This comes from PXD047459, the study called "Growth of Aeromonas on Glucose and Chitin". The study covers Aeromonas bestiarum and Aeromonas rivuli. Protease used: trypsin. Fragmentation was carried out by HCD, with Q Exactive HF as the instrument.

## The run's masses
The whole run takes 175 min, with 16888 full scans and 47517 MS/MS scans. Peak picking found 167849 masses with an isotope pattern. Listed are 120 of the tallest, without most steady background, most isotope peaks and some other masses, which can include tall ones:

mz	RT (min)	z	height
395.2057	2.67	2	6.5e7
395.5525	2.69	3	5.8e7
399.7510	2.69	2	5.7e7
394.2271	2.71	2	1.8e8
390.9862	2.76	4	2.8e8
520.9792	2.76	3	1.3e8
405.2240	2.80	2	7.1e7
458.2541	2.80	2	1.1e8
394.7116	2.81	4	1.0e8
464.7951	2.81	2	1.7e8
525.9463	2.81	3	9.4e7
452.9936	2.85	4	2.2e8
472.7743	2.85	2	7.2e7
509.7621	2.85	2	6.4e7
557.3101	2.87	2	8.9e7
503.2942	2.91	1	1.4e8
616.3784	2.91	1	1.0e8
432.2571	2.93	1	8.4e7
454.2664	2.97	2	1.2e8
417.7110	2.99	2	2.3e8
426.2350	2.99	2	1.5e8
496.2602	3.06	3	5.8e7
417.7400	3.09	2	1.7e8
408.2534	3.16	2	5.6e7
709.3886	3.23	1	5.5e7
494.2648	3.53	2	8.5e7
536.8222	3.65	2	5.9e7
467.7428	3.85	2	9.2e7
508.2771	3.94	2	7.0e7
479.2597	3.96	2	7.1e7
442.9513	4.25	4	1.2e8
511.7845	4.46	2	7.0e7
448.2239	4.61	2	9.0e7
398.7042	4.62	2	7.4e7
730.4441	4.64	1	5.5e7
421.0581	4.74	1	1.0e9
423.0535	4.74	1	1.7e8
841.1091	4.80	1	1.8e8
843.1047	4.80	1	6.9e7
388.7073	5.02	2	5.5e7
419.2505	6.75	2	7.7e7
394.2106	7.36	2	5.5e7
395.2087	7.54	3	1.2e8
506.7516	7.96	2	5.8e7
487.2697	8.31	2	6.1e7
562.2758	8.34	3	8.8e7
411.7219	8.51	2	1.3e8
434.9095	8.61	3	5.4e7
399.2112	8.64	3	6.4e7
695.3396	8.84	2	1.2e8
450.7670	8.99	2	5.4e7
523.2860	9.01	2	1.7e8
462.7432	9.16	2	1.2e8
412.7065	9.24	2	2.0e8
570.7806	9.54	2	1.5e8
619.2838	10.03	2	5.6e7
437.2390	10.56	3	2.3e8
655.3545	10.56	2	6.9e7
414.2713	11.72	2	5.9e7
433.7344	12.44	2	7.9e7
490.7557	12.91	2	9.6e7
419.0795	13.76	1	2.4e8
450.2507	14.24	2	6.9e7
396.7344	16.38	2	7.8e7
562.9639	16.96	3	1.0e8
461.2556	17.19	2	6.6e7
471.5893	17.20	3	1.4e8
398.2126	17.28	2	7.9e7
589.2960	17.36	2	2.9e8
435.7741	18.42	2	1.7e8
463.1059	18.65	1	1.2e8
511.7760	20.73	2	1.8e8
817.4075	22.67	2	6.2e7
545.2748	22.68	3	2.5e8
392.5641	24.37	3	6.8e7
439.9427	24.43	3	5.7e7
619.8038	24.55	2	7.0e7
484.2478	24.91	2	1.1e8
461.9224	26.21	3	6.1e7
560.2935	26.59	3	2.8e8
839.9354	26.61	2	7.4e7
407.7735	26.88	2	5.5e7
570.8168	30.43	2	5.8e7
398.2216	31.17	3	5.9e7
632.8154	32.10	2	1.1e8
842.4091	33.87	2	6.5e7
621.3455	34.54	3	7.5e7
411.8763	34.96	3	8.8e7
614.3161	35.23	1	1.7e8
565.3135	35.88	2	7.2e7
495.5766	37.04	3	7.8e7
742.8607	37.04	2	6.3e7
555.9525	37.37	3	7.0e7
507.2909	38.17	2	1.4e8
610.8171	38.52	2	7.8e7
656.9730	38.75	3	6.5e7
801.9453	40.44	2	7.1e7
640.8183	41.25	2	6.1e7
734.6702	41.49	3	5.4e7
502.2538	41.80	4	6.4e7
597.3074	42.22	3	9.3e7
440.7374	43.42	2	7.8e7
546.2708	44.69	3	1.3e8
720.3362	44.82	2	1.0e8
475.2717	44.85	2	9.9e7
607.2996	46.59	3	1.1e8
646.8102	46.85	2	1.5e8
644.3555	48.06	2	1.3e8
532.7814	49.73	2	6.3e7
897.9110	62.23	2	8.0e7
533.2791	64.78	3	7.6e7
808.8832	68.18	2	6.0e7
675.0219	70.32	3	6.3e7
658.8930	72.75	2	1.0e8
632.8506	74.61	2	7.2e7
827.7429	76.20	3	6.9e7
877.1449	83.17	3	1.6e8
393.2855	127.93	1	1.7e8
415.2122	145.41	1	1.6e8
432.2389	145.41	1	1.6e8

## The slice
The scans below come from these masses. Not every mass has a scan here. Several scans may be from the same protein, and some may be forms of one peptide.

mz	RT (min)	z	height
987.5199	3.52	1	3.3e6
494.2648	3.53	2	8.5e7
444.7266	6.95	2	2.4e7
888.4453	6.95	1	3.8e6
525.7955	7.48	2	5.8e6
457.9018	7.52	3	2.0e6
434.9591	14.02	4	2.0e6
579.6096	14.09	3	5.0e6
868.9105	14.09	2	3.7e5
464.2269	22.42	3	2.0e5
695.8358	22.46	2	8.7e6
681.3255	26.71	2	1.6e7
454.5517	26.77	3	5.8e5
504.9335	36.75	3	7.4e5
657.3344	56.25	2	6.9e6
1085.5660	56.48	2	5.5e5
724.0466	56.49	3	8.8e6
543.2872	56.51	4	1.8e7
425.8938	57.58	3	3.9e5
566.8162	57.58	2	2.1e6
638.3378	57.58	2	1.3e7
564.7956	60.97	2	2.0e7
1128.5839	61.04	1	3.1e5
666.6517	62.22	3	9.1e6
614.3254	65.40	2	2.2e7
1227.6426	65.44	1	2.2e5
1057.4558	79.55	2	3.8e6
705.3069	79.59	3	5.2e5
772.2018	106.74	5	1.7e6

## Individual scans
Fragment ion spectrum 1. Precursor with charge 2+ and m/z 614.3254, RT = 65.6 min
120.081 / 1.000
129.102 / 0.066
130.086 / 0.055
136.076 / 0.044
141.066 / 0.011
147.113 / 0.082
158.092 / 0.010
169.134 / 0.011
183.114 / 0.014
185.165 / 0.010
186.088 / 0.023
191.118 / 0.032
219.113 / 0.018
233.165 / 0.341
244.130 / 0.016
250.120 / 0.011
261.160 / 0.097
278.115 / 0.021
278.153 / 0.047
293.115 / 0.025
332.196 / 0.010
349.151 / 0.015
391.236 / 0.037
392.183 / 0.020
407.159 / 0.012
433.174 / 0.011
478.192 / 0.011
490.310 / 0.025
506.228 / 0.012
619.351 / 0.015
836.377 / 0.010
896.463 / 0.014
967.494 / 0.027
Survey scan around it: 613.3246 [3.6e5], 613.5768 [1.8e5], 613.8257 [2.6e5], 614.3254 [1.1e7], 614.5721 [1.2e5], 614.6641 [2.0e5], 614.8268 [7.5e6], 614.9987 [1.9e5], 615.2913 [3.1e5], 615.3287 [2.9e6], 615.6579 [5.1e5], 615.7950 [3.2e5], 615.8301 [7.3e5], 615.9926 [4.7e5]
Likeliest peptide: LFANYEVLMK, 99%
Fragment matches: imm(F) = 120.08; y1-H2O+ = 129.10; y1-NH3+ = 130.09; imm(Y) = 136.08; y1+ = 147.11; int(AN-CO) = 158.09; int(AN) = 186.09; int(FA-CO) = 191.12; int(FA) = 219.11; a2+ = 233.17; int(NY-CO) = 250.12; b2+ = 261.16; int(NY) = 278.12; y2+ = 278.15; int(YE) = 293.12; b3+ = 332.20; int(ANY) = 349.15; y3+ = 391.24; int(YEV) = 392.18; int(NYE) = 407.16; int(ANYE) = 478.19; y4+ = 490.31; int(NYEV) = 506.23; y5+ = 619.35; y7+ = 896.46; y8+ = 967.49

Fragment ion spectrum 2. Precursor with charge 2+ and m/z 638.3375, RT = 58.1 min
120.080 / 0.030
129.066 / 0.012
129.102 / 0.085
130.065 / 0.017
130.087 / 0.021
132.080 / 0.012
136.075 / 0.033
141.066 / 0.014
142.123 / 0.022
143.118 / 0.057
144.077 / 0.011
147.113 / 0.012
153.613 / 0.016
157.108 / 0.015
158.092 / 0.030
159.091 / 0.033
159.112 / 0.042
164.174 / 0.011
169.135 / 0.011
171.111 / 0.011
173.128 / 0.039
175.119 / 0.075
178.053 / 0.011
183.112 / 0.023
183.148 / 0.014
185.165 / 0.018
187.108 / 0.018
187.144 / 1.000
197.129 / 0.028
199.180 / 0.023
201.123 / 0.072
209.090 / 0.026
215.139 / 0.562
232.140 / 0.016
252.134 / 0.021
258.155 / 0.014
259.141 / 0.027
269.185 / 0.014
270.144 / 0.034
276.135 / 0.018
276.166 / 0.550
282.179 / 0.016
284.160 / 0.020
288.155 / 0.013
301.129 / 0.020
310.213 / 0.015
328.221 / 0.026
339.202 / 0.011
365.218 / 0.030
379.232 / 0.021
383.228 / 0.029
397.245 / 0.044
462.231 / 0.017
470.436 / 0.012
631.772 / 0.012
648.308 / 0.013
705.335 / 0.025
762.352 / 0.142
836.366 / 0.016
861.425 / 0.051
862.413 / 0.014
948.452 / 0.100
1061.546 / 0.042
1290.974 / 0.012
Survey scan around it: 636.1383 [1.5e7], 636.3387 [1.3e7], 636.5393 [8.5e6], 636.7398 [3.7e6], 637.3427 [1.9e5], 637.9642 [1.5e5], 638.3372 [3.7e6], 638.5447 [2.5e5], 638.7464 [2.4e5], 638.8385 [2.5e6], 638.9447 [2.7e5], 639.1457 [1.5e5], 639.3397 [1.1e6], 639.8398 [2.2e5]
Likeliest peptide: TLISVGGWADTR, 99%
Fragment matches: y1-H2O+ = 157.11; y1-NH3+ = 158.09; imm(W) = 159.09; int(SV-CO) = 159.11; int(IS-CO) = 173.13; y1+ = 175.12; int(IS-H2O) = 183.11; int(SV) = 187.11; a2+ = 187.14; b2-H2O+ = 197.13; int(IS) = 201.12; b2+ = 215.14; y2-H2O+ = 258.16; y2-NH3+ = 259.14; y2+ = 276.17; int(GGW) = 301.13; b3-H2O+ = 310.21; b3+ = 328.22; b4-H2O+ = 397.25; y4+ = 462.23; y5+ = 648.31; y6+ = 705.34; y7+ = 762.35; y8+ = 861.43; y9+ = 948.45; y10+ = 1061.55

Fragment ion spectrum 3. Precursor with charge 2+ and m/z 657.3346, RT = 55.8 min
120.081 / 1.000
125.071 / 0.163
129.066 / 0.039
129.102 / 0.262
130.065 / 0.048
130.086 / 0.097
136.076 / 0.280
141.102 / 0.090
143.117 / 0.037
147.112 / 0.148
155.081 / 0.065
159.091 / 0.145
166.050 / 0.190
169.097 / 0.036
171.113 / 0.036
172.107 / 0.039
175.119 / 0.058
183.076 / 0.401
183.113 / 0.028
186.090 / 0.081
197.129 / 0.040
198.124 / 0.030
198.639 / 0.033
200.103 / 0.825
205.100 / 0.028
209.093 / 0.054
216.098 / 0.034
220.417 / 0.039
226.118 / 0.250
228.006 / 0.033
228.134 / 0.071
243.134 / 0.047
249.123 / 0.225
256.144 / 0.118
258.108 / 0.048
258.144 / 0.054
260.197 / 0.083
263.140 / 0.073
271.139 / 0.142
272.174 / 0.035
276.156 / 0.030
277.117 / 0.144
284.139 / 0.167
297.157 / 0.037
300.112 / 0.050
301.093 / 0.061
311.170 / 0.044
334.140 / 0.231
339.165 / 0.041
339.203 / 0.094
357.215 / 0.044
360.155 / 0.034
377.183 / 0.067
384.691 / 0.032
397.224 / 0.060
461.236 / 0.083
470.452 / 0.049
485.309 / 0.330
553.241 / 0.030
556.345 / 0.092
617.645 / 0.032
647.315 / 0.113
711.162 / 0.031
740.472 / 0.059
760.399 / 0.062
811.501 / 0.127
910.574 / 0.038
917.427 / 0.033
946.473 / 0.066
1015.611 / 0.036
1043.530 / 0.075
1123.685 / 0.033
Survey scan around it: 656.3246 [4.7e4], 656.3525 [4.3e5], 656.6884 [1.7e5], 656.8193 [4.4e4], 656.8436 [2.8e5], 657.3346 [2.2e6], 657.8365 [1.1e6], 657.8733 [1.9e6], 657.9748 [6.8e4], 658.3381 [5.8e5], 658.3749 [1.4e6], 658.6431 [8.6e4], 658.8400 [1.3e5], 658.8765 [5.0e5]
Likeliest peptide: AQAPWLWNAEK, 99%
Fragment matches: y1-H2O+ = 129.10; y1-NH3+ = 130.09; y1+ = 147.11; imm(W) = 159.09; a2+ = 172.11; b2-NH3+ = 183.08; b2+ = 200.10; y2-H2O+ = 258.14; b3+ = 271.14; y2+ = 276.16; int(QAP) = 297.16; int(PWL) = 397.22; y4+ = 461.24; y5+ = 647.32; y6+ = 760.40; y7+ = 946.47; y8+ = 1043.53

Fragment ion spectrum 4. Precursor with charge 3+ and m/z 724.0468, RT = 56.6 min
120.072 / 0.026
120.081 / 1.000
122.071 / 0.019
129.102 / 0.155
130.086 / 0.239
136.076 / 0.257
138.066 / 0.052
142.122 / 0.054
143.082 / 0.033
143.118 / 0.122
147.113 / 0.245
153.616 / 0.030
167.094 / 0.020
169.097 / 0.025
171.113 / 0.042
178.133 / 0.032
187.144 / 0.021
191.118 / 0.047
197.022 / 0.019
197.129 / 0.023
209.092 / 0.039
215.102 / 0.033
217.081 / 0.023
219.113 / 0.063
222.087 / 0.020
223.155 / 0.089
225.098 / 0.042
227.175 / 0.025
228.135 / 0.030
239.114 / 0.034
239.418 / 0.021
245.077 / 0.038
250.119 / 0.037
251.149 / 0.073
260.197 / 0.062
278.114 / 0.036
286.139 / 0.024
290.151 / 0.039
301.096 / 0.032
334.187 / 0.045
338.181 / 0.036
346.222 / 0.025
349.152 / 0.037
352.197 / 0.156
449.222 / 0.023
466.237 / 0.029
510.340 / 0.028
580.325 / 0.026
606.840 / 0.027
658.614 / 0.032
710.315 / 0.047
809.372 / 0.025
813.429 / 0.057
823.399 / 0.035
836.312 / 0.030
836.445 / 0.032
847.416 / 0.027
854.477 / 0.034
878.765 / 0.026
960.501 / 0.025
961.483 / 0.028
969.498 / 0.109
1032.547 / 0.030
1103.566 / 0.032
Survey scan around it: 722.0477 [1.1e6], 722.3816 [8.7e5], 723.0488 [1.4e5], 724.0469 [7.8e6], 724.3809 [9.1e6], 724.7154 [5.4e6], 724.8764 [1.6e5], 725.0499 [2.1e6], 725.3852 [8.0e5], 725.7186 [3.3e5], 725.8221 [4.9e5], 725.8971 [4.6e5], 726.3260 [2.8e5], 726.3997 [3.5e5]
Likeliest peptide: ITHINYAFAAVDEQSHLIK, 99%
Fragment matches: imm(F) = 120.08; y1-H2O+ = 129.10; y1-NH3+ = 130.09; imm(Y) = 136.08; int(AA) = 143.08; int(AV-CO) = 143.12; y1+ = 147.11; int(AV) = 171.11; y3++ = 187.14; int(AF-CO) = 191.12; b2-H2O+ = 197.13; int(VD) = 215.10; int(DE-CO) = 217.08; int(AF) = 219.11; int(HI-CO) = 223.16; int(SH) = 225.10; int(LI) = 227.18; int(IN) = 228.14; int(TH) = 239.11; int(DE) = 245.08; int(NY-CO) = 250.12; int(HI) = 251.15; y2+ = 260.20; int(NY) = 278.11; int(AVD) = 286.14; int(AFA) = 290.15; b3-H2O+ = 334.19; int(SHL) = 338.18; int(NYA) = 349.15; b3+ = 352.20; y4+ = 510.34; b7+ = 813.43; y7+ = 854.48; b8+ = 960.50; y8+ = 969.50

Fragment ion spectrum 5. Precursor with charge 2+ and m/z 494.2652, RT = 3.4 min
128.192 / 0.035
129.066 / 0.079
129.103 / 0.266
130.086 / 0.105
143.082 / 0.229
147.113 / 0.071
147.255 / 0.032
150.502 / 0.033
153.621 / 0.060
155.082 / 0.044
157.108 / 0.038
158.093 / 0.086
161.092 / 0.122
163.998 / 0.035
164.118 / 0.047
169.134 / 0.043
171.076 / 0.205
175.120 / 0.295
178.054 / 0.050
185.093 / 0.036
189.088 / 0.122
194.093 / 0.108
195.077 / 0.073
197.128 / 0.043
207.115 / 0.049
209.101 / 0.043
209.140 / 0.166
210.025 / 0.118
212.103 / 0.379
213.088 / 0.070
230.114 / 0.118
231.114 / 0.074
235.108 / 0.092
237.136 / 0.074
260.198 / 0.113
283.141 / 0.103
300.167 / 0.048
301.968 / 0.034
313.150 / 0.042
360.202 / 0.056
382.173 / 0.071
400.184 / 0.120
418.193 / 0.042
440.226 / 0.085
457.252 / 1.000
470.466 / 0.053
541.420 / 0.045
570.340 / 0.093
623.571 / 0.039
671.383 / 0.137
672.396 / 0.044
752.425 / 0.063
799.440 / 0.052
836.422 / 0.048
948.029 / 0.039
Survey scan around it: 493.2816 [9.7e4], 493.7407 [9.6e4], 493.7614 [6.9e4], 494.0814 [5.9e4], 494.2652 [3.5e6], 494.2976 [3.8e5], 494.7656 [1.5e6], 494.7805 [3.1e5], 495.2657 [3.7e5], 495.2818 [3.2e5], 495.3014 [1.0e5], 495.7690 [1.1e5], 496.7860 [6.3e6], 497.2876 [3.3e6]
Likeliest peptide: STQTIPGGAR, 99%
Fragment matches: int(GA) = 129.07; int(PG) = 155.08; y1-H2O+ = 157.11; y1-NH3+ = 158.09; a2+ = 161.09; b2-H2O+ = 171.08; y1+ = 175.12; b2+ = 189.09; int(PGG) = 212.10; int(TQ) = 230.11; int(PGGA) = 283.14; y4+ = 360.20; b4-H2O+ = 400.18; b4+ = 418.19; y5-NH3+ = 440.23; y5+ = 457.25; y6+ = 570.34; y7+ = 671.38; y8+ = 799.44

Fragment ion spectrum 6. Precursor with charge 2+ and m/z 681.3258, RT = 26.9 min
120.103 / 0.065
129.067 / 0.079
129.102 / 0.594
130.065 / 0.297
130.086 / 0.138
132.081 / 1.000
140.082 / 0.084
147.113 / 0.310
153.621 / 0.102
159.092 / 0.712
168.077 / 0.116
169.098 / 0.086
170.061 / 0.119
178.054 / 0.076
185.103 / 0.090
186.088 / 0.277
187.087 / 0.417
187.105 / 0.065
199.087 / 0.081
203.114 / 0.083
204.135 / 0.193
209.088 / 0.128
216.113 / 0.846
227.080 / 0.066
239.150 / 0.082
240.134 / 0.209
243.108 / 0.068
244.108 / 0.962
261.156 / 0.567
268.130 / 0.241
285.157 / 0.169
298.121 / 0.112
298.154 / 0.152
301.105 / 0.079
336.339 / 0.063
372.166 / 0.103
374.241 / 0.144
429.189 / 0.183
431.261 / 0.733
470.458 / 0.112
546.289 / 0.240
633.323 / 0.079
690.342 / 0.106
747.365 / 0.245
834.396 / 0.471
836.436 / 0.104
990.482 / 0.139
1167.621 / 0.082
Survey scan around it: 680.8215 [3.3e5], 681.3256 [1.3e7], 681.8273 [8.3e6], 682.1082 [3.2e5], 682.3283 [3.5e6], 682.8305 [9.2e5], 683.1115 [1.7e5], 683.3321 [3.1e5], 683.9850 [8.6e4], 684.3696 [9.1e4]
Likeliest peptide: GWQGVSGGSN(deam)GLGGK, 99%
Fragment matches: y1-H2O+ = 129.10; y1-NH3+ = 130.09; y1+ = 147.11; imm(W) = 159.09; int(QG) = 186.09; y2+ = 204.14; a2+ = 216.11; b2+ = 244.11; y3+ = 261.16; int(QGV) = 285.16; b3+ = 372.17; y4+ = 374.24; b4+ = 429.19; y5+ = 431.26; y6+ = 546.29; y7+ = 633.32; y8+ = 690.34; y9+ = 747.37; y10+ = 834.40; y12+ = 990.48

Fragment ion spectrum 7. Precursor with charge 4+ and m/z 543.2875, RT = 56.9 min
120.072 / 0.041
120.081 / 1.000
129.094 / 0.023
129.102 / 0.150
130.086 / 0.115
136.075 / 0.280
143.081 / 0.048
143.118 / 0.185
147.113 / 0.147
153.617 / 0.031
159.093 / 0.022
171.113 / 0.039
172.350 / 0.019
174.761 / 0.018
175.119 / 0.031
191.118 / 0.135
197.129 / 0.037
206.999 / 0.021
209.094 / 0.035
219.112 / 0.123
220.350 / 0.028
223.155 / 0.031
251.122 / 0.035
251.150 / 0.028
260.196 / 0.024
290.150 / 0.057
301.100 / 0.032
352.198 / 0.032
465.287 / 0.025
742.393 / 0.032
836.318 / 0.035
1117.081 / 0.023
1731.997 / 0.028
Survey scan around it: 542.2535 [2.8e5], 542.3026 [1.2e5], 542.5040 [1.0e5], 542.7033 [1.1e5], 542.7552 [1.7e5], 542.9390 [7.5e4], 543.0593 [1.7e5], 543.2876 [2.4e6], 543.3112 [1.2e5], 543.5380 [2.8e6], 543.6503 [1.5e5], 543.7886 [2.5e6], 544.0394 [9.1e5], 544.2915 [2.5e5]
The same neutral mass as scan 4, in a different charge state and at about the same time. The peaks in common include scan 4's b3+, y1+ and y2+.
Likeliest peptide: ITHINYAFAAVDEQSHLIK, 90%
Fragment matches: imm(F) = 120.08; y1-H2O+ = 129.10; y1-NH3+ = 130.09; imm(Y) = 136.08; int(AA) = 143.08; int(AV-CO) = 143.12; y1+ = 147.11; int(AV) = 171.11; int(AF-CO) = 191.12; b2-H2O+ = 197.13; int(AF) = 219.11; int(HI-CO) = 223.16; int(HI) = 251.15; y2+ = 260.20; int(AFA) = 290.15; b3+ = 352.20; b4+ = 465.29; b6+ = 742.39

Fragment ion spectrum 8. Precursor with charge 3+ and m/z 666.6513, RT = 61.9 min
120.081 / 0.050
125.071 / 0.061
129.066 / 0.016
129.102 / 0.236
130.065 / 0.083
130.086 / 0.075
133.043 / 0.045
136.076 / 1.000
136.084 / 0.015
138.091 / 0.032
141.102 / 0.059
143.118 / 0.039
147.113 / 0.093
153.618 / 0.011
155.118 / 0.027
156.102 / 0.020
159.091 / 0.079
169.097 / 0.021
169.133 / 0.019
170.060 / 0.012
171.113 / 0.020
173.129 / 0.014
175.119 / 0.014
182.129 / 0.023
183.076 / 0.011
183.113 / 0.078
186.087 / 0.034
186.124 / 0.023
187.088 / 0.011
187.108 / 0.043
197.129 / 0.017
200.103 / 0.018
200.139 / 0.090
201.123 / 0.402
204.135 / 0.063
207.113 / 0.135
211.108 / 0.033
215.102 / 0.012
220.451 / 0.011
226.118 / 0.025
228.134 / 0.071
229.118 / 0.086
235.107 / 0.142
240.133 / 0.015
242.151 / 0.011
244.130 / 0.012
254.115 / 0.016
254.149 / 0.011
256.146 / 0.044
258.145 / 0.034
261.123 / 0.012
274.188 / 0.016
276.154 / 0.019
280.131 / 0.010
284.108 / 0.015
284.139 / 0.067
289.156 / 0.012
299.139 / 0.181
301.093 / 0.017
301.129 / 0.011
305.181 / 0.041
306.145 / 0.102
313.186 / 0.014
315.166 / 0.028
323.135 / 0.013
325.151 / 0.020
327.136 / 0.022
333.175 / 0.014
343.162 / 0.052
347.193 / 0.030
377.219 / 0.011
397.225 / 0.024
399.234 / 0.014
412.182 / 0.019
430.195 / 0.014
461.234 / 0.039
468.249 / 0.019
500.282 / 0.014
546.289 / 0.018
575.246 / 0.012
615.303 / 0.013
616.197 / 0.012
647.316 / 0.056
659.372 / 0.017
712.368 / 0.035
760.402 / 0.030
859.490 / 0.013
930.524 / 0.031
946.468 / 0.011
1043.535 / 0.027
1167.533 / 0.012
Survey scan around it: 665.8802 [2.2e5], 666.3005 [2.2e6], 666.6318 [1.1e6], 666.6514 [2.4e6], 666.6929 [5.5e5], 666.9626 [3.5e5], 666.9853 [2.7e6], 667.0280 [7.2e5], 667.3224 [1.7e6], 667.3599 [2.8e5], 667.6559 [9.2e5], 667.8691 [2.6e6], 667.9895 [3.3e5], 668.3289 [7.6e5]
Compared with scan 3, this peptide measures about 684.28 Da heavier. Shared peaks include scan 3's y1+, y2+, y4+, y5+, y6+, y7+ and y8+.
Likeliest peptide: YYDDKAQAPWLWNAEK, 99%
Fragment matches: y1-H2O+ = 129.10; y1-NH3+ = 130.09; imm(Y) = 136.08; y1+ = 147.11; imm(W) = 159.09; y2-H2O+ = 258.15; y2+ = 276.15; a2+ = 299.14; int(DKA) = 315.17; b2+ = 327.14; y3+ = 347.19; int(PWL) = 397.23; int(KAQA) = 399.23; int(DDKA) = 430.20; y4+ = 461.23; y5+ = 647.32; y12-H2O++ = 712.37; y6+ = 760.40; y7+ = 946.47; y8+ = 1043.54

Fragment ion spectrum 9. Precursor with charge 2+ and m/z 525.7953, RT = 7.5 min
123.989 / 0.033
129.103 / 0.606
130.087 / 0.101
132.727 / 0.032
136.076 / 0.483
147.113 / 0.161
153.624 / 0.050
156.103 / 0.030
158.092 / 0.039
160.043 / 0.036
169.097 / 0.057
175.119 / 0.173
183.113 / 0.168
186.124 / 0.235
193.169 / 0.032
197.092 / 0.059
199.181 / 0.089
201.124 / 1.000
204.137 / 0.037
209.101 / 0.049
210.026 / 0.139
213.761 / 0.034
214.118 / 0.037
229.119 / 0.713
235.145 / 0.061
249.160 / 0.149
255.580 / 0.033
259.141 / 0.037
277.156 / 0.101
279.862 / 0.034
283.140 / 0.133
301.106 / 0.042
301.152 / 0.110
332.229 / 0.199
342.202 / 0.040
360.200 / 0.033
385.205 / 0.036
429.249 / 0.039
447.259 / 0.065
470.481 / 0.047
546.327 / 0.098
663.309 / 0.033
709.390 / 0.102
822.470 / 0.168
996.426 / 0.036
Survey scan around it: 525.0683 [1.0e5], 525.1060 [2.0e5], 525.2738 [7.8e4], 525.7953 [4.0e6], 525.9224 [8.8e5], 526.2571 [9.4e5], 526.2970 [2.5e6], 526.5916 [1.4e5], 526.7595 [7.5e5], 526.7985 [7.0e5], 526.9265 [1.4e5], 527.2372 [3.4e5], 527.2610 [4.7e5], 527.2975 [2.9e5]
Likeliest peptide: VELYVDGKK, 99%
Fragment matches: y1-H2O+ = 129.10; y1-NH3+ = 130.09; imm(Y) = 136.08; y1+ = 147.11; int(GK) = 186.12; a2+ = 201.12; b2+ = 229.12; int(LY-CO) = 249.16; int(LY) = 277.16; int(DGK) = 301.15; y3+ = 332.23; b3+ = 342.20; y4-H2O+ = 429.25; y4+ = 447.26; y5+ = 546.33; y6+ = 709.39; y7+ = 822.47

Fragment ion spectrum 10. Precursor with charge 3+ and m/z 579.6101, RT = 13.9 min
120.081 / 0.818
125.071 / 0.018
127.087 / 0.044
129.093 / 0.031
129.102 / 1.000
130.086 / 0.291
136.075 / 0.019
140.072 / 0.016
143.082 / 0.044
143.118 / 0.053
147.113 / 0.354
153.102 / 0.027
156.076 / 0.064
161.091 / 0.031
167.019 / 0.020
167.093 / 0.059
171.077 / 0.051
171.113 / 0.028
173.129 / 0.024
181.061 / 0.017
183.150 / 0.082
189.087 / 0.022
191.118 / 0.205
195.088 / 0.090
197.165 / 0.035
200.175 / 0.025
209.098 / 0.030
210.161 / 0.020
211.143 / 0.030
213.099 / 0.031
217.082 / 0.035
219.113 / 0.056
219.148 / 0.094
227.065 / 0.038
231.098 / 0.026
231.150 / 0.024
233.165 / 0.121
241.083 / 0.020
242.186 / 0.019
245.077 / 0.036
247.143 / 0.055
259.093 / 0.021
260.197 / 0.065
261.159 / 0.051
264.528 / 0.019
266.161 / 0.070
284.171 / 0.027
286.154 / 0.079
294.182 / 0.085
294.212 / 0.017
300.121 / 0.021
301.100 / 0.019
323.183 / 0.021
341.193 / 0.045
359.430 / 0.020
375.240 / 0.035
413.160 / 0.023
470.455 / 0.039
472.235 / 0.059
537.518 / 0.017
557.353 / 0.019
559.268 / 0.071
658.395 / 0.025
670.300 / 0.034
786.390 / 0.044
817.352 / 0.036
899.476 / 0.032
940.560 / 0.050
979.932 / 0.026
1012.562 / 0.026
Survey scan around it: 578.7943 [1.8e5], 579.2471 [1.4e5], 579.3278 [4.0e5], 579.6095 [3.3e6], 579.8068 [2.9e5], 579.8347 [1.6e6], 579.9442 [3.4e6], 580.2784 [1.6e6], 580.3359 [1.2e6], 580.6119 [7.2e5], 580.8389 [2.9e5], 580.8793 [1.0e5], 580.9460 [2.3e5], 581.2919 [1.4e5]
Likeliest peptide: KVFLSTEDEESMGHK, 99%
Fragment matches: imm(F) = 120.08; y1-H2O+ = 129.10; y1-NH3+ = 130.09; y1+ = 147.11; a2+ = 200.18; b2-H2O+ = 210.16; b2-NH3+ = 211.14; y2-H2O+ = 266.16; y2+ = 284.17; y3-H2O+ = 323.18; y3+ = 341.19; b3+ = 375.24; int(SMGH) = 413.16; y4+ = 472.24; b5-H2O+ = 557.35; y5+ = 559.27; b6-H2O+ = 658.40; y6-H2O+ = 670.30; y7+ = 817.35

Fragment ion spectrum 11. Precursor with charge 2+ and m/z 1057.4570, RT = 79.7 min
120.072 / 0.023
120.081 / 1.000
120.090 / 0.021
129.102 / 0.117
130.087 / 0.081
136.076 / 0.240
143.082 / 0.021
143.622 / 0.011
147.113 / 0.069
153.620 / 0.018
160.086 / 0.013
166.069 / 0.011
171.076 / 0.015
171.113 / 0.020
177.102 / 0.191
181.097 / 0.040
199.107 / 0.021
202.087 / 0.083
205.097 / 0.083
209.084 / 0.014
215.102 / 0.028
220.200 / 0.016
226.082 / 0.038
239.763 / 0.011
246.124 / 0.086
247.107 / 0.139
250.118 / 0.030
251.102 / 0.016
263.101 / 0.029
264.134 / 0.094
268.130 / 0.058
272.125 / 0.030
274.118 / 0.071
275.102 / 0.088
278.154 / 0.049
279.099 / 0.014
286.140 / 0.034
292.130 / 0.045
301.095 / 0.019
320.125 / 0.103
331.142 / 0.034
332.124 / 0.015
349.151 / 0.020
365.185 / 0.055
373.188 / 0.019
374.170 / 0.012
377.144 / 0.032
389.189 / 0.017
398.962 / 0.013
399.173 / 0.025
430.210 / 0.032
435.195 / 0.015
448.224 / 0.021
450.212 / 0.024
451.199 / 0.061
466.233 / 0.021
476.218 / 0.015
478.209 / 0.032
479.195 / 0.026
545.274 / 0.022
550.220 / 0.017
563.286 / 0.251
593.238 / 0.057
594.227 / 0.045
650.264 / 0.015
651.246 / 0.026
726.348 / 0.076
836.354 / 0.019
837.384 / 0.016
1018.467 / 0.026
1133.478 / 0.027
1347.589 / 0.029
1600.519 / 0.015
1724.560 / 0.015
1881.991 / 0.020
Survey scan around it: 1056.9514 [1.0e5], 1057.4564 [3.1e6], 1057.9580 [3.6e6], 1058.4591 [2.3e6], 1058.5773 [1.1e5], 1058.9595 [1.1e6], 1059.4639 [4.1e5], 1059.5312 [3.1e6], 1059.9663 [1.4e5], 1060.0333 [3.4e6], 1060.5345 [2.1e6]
Likeliest peptide: QYGFDGVDVDYEYPTSMK, 99%
Fragment matches: imm(F) = 120.08; y1-H2O+ = 129.10; y1-NH3+ = 130.09; imm(Y) = 136.08; y1+ = 147.11; int(PT-CO) = 171.11; int(GF-CO) = 177.10; int(PT-H2O) = 181.10; int(PT) = 199.11; int(GF) = 205.10; int(VD) = 215.10; int(DY-CO) = 251.10; int(FD) = 263.10; a2+ = 264.13; int(PTS-H2O) = 268.13; int(DGV) = 272.13; b2-H2O+ = 274.12; b2-NH3+ = 275.10; y2+ = 278.15; int(DY) = 279.10; int(PTS) = 286.14; b2+ = 292.13; int(GFD) = 320.13; b3-H2O+ = 331.14; b3-NH3+ = 332.12; b3+ = 349.15; y3+ = 365.19; int(GFDG) = 377.14; y4-H2O+ = 448.22; y4+ = 466.23; b4-H2O+ = 478.21; b4-NH3+ = 479.20; y5-H2O+ = 545.27; y5+ = 563.29; b5-H2O+ = 593.24; b5-NH3+ = 594.23; b6-H2O+ = 650.26; b6-NH3+ = 651.25; y6+ = 726.35; y7-H2O+ = 837.38; y9+ = 1133.48; y11+ = 1347.59

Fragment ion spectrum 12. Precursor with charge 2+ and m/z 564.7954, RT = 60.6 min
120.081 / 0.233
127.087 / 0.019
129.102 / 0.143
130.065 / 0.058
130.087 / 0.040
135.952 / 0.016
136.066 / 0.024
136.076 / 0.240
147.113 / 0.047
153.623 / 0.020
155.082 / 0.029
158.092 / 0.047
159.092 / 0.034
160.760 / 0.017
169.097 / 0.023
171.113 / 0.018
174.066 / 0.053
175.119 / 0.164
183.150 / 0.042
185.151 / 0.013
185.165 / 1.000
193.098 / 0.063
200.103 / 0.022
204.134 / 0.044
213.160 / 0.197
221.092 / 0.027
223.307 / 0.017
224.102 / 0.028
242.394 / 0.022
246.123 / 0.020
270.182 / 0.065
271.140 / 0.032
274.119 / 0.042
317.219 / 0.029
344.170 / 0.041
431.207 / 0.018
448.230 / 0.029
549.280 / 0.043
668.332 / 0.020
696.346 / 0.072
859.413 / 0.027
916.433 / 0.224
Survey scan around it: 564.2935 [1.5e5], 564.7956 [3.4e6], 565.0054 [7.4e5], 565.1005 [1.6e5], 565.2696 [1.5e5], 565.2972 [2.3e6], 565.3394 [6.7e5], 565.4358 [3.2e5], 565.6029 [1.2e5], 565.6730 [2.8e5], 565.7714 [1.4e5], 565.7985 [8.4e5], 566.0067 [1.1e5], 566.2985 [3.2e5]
Likeliest peptide: VIGYFTSWR, 99%
Fragment matches: imm(F) = 120.08; imm(Y) = 136.08; y1-NH3+ = 158.09; imm(W) = 159.09; int(IG) = 171.11; y1+ = 175.12; a2+ = 185.17; int(GY-CO) = 193.10; b2+ = 213.16; int(GY) = 221.09; int(SW-CO) = 246.12; b3+ = 270.18; int(SW) = 274.12; y2-NH3+ = 344.17; y3-NH3+ = 431.21; y3+ = 448.23; y4+ = 549.28; y5+ = 696.35; y6+ = 859.41; y7+ = 916.43

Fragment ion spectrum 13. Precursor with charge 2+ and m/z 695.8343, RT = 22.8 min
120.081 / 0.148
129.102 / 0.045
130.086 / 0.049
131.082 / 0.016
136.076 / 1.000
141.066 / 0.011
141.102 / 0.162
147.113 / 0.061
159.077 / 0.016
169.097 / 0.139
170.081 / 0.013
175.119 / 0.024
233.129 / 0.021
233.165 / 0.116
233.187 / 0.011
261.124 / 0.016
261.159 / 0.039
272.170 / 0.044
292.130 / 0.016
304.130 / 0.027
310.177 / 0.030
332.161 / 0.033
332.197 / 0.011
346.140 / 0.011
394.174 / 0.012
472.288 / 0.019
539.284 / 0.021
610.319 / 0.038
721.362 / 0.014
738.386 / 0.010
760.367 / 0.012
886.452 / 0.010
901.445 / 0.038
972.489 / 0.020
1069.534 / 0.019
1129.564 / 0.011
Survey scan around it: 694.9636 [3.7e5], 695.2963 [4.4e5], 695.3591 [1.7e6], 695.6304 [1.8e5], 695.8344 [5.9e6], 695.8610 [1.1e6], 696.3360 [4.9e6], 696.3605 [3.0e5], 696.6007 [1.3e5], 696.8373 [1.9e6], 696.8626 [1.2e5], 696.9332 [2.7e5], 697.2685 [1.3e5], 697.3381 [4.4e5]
Likeliest peptide: ASYPAYQAGTAYK, 99%
Fragment matches: y1-H2O+ = 129.10; y1-NH3+ = 130.09; a2+ = 131.08; imm(Y) = 136.08; b2-H2O+ = 141.07; int(PA-CO) = 141.10; y1+ = 147.11; b2+ = 159.08; int(PA) = 169.10; int(YP-CO) = 233.13; int(YP) = 261.12; int(YQ) = 292.13; b3-H2O+ = 304.13; y2+ = 310.18; int(YPA) = 332.16; y5+ = 539.28; y6+ = 610.32; y7-NH3+ = 721.36; y7+ = 738.39; y8+ = 901.45; y9+ = 972.49; y10+ = 1069.53

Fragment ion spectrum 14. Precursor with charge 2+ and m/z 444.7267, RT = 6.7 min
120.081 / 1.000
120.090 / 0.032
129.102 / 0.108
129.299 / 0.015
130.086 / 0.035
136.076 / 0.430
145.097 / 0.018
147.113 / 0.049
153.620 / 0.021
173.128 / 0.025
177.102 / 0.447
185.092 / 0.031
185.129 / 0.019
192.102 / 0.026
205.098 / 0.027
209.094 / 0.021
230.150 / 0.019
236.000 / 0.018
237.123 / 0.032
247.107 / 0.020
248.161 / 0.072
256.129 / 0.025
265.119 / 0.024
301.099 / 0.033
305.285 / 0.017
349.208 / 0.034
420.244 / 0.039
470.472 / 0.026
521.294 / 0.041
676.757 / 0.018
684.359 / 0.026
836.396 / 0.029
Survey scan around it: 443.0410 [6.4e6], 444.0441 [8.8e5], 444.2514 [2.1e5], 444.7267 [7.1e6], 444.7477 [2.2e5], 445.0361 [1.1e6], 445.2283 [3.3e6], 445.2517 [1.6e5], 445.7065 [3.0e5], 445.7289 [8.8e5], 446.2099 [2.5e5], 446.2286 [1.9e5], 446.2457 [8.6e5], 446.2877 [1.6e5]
Likeliest peptide: GFYTATTK, 99%
Fragment matches: imm(F) = 120.08; y1-H2O+ = 129.10; y1-NH3+ = 130.09; imm(Y) = 136.08; y1+ = 147.11; a2+ = 177.10; b2+ = 205.10; y2-H2O+ = 230.15; int(YT-CO) = 237.12; int(YT-H2O) = 247.11; y2+ = 248.16; int(YT) = 265.12; y3+ = 349.21; y4+ = 420.24; y5+ = 521.29; y6+ = 684.36

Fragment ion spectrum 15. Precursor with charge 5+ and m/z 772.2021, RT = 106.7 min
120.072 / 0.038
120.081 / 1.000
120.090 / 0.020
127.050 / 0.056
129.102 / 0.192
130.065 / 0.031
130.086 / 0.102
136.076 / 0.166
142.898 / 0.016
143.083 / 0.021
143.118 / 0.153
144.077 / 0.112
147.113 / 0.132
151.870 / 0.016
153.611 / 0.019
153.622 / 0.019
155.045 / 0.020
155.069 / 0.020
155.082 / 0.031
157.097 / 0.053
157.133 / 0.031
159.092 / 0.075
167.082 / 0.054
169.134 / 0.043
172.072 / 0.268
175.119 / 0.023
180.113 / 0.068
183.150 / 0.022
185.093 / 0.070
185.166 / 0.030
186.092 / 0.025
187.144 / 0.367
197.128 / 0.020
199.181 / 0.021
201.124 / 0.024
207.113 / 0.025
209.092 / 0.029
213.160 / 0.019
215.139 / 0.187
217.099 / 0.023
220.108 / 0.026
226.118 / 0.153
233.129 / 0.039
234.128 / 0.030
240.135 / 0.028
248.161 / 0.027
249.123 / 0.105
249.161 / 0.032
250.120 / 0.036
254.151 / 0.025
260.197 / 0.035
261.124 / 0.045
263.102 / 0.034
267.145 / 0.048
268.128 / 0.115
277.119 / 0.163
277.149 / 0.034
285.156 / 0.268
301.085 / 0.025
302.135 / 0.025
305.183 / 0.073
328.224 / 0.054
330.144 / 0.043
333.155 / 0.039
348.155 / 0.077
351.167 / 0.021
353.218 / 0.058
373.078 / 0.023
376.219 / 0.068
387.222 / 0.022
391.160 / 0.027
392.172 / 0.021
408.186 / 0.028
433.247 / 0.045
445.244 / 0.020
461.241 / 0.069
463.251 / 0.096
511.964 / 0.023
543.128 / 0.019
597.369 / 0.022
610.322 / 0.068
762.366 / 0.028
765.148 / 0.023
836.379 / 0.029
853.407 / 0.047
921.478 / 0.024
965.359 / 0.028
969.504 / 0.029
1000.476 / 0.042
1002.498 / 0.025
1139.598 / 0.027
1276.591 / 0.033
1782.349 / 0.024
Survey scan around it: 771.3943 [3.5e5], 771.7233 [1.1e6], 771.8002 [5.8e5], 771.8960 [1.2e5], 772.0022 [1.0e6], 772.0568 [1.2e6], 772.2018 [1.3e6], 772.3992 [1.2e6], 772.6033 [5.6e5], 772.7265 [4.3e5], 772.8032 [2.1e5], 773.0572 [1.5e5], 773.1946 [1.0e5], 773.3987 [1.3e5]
Likeliest peptide: NGLPSYLVSDIPWDKITHINYAFAAVDEQSHLIK with an M+2 precursor, 60%; or anything else, 40%
Fragment matches: imm(F) = 120.08; y1-H2O+ = 129.10; y1-NH3+ = 130.09; imm(Y) = 136.08; int(AA) = 143.08; a2+ = 144.08; y1+ = 147.11; b2-NH3+ = 155.05; int(PS-CO) = 157.10; imm(W) = 159.09; int(PS-H2O) = 167.08; b2+ = 172.07; int(PS) = 185.09; int(LV-CO) = 185.17; y3++ = 187.14; int(IT-H2O) = 197.13; int(LV) = 213.16; int(IT) = 215.14; y2+ = 260.20; b3-H2O+ = 267.15; b3-NH3+ = 268.13; b3+ = 285.16; int(VSD) = 302.14; int(PSY-H2O) = 330.14; int(PSY) = 348.16; int(LPSY) = 461.24; y5+ = 597.37; y8+ = 969.50; y10+ = 1139.60

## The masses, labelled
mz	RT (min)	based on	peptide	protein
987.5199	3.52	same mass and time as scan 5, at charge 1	STQTIPGGAR	Glycosyl hydrolase family 18 protein (A0AAW7I2H2)
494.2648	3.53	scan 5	STQTIPGGAR	Glycosyl hydrolase family 18 protein (A0AAW7I2H2)
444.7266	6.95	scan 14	GFYTATTK	Glycosyl hydrolase family 18 protein (A0AAW7I2H2)
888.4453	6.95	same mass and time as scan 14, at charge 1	GFYTATTK	Glycosyl hydrolase family 18 protein (A0AAW7I2H2)
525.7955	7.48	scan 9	VELYVDGKK	Glycosyl hydrolase family 18 protein (A0AAW7I2H2)
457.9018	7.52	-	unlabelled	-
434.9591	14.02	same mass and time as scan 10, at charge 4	KVFLSTEDEESMGHK	Glycosyl hydrolase family 18 protein (A0AAW7I2H2)
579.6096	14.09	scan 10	KVFLSTEDEESMGHK	Glycosyl hydrolase family 18 protein (A0AAW7I2H2)
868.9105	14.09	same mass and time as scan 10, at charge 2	KVFLSTEDEESMGHK	Glycosyl hydrolase family 18 protein (A0AAW7I2H2)
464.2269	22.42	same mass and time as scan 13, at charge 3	ASYPAYQAGTAYK	Glycosyl hydrolase family 18 protein (A0AAW7I2H2)
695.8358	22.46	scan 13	ASYPAYQAGTAYK	Glycosyl hydrolase family 18 protein (A0AAW7I2H2)
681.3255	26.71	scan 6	GWQGVSGGSN(deam)GLGGK	Glycosyl hydrolase family 18 protein (A0AAW7I2H2)
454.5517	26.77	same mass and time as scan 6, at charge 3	GWQGVSGGSN(deam)GLGGK	Glycosyl hydrolase family 18 protein (A0AAW7I2H2)
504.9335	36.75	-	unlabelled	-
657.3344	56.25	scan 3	AQAPWLWNAEK	Glycosyl hydrolase family 18 protein (A0AAW7I2H2)
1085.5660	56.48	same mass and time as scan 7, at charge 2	ITHINYAFAAVDEQSHLIK	Glycosyl hydrolase family 18 protein (A0AAW7I2H2)
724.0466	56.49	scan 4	ITHINYAFAAVDEQSHLIK	Glycosyl hydrolase family 18 protein (A0AAW7I2H2)
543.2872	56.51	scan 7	ITHINYAFAAVDEQSHLIK	Glycosyl hydrolase family 18 protein (A0AAW7I2H2)
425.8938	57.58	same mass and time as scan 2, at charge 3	TLISVGGWADTR	Glycosyl hydrolase family 18 protein (A0AAW7I2H2)
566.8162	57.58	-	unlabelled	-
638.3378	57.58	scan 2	TLISVGGWADTR	Glycosyl hydrolase family 18 protein (A0AAW7I2H2)
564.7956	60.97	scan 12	VIGYFTSWR	Glycosyl hydrolase family 18 protein (A0AAW7I2H2)
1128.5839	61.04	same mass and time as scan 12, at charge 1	VIGYFTSWR	Glycosyl hydrolase family 18 protein (A0AAW7I2H2)
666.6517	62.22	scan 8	YYDDKAQAPWLWNAEK	Glycosyl hydrolase family 18 protein (A0AAW7I2H2)
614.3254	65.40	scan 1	LFANYEVLMK	Glycosyl hydrolase family 18 protein (A0AAW7I2H2)
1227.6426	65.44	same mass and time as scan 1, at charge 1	LFANYEVLMK	Glycosyl hydrolase family 18 protein (A0AAW7I2H2)
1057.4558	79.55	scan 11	QYGFDGVDVDYEYPTSMK	Glycosyl hydrolase family 18 protein (A0AAW7I2H2)
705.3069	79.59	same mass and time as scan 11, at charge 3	QYGFDGVDVDYEYPTSMK	Glycosyl hydrolase family 18 protein (A0AAW7I2H2)
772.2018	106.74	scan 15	NGLPSYLVSDIPWDKITHINYAFAAVDEQSHLIK with an M+2 precursor (uncertain)	Glycosyl hydrolase family 18 protein (A0AAW7I2H2), if the peptide is right

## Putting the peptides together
- Scans 1, 2, 3, 4, 5, 6, 7, 8, 9, 10, 11, 12, 13 and 14: 13 peptides of Glycosyl hydrolase family 18 protein (OB959_22070, A0AAW7I2H2, Aeromonas bestiarum). These scans cover residues 15-27, 212-220, 300-308, 327-345, 388-407, 430-447, 465-474, 594-608, 698-728 and 820-829 of its 1000 residues. Scan 15 may belong here too.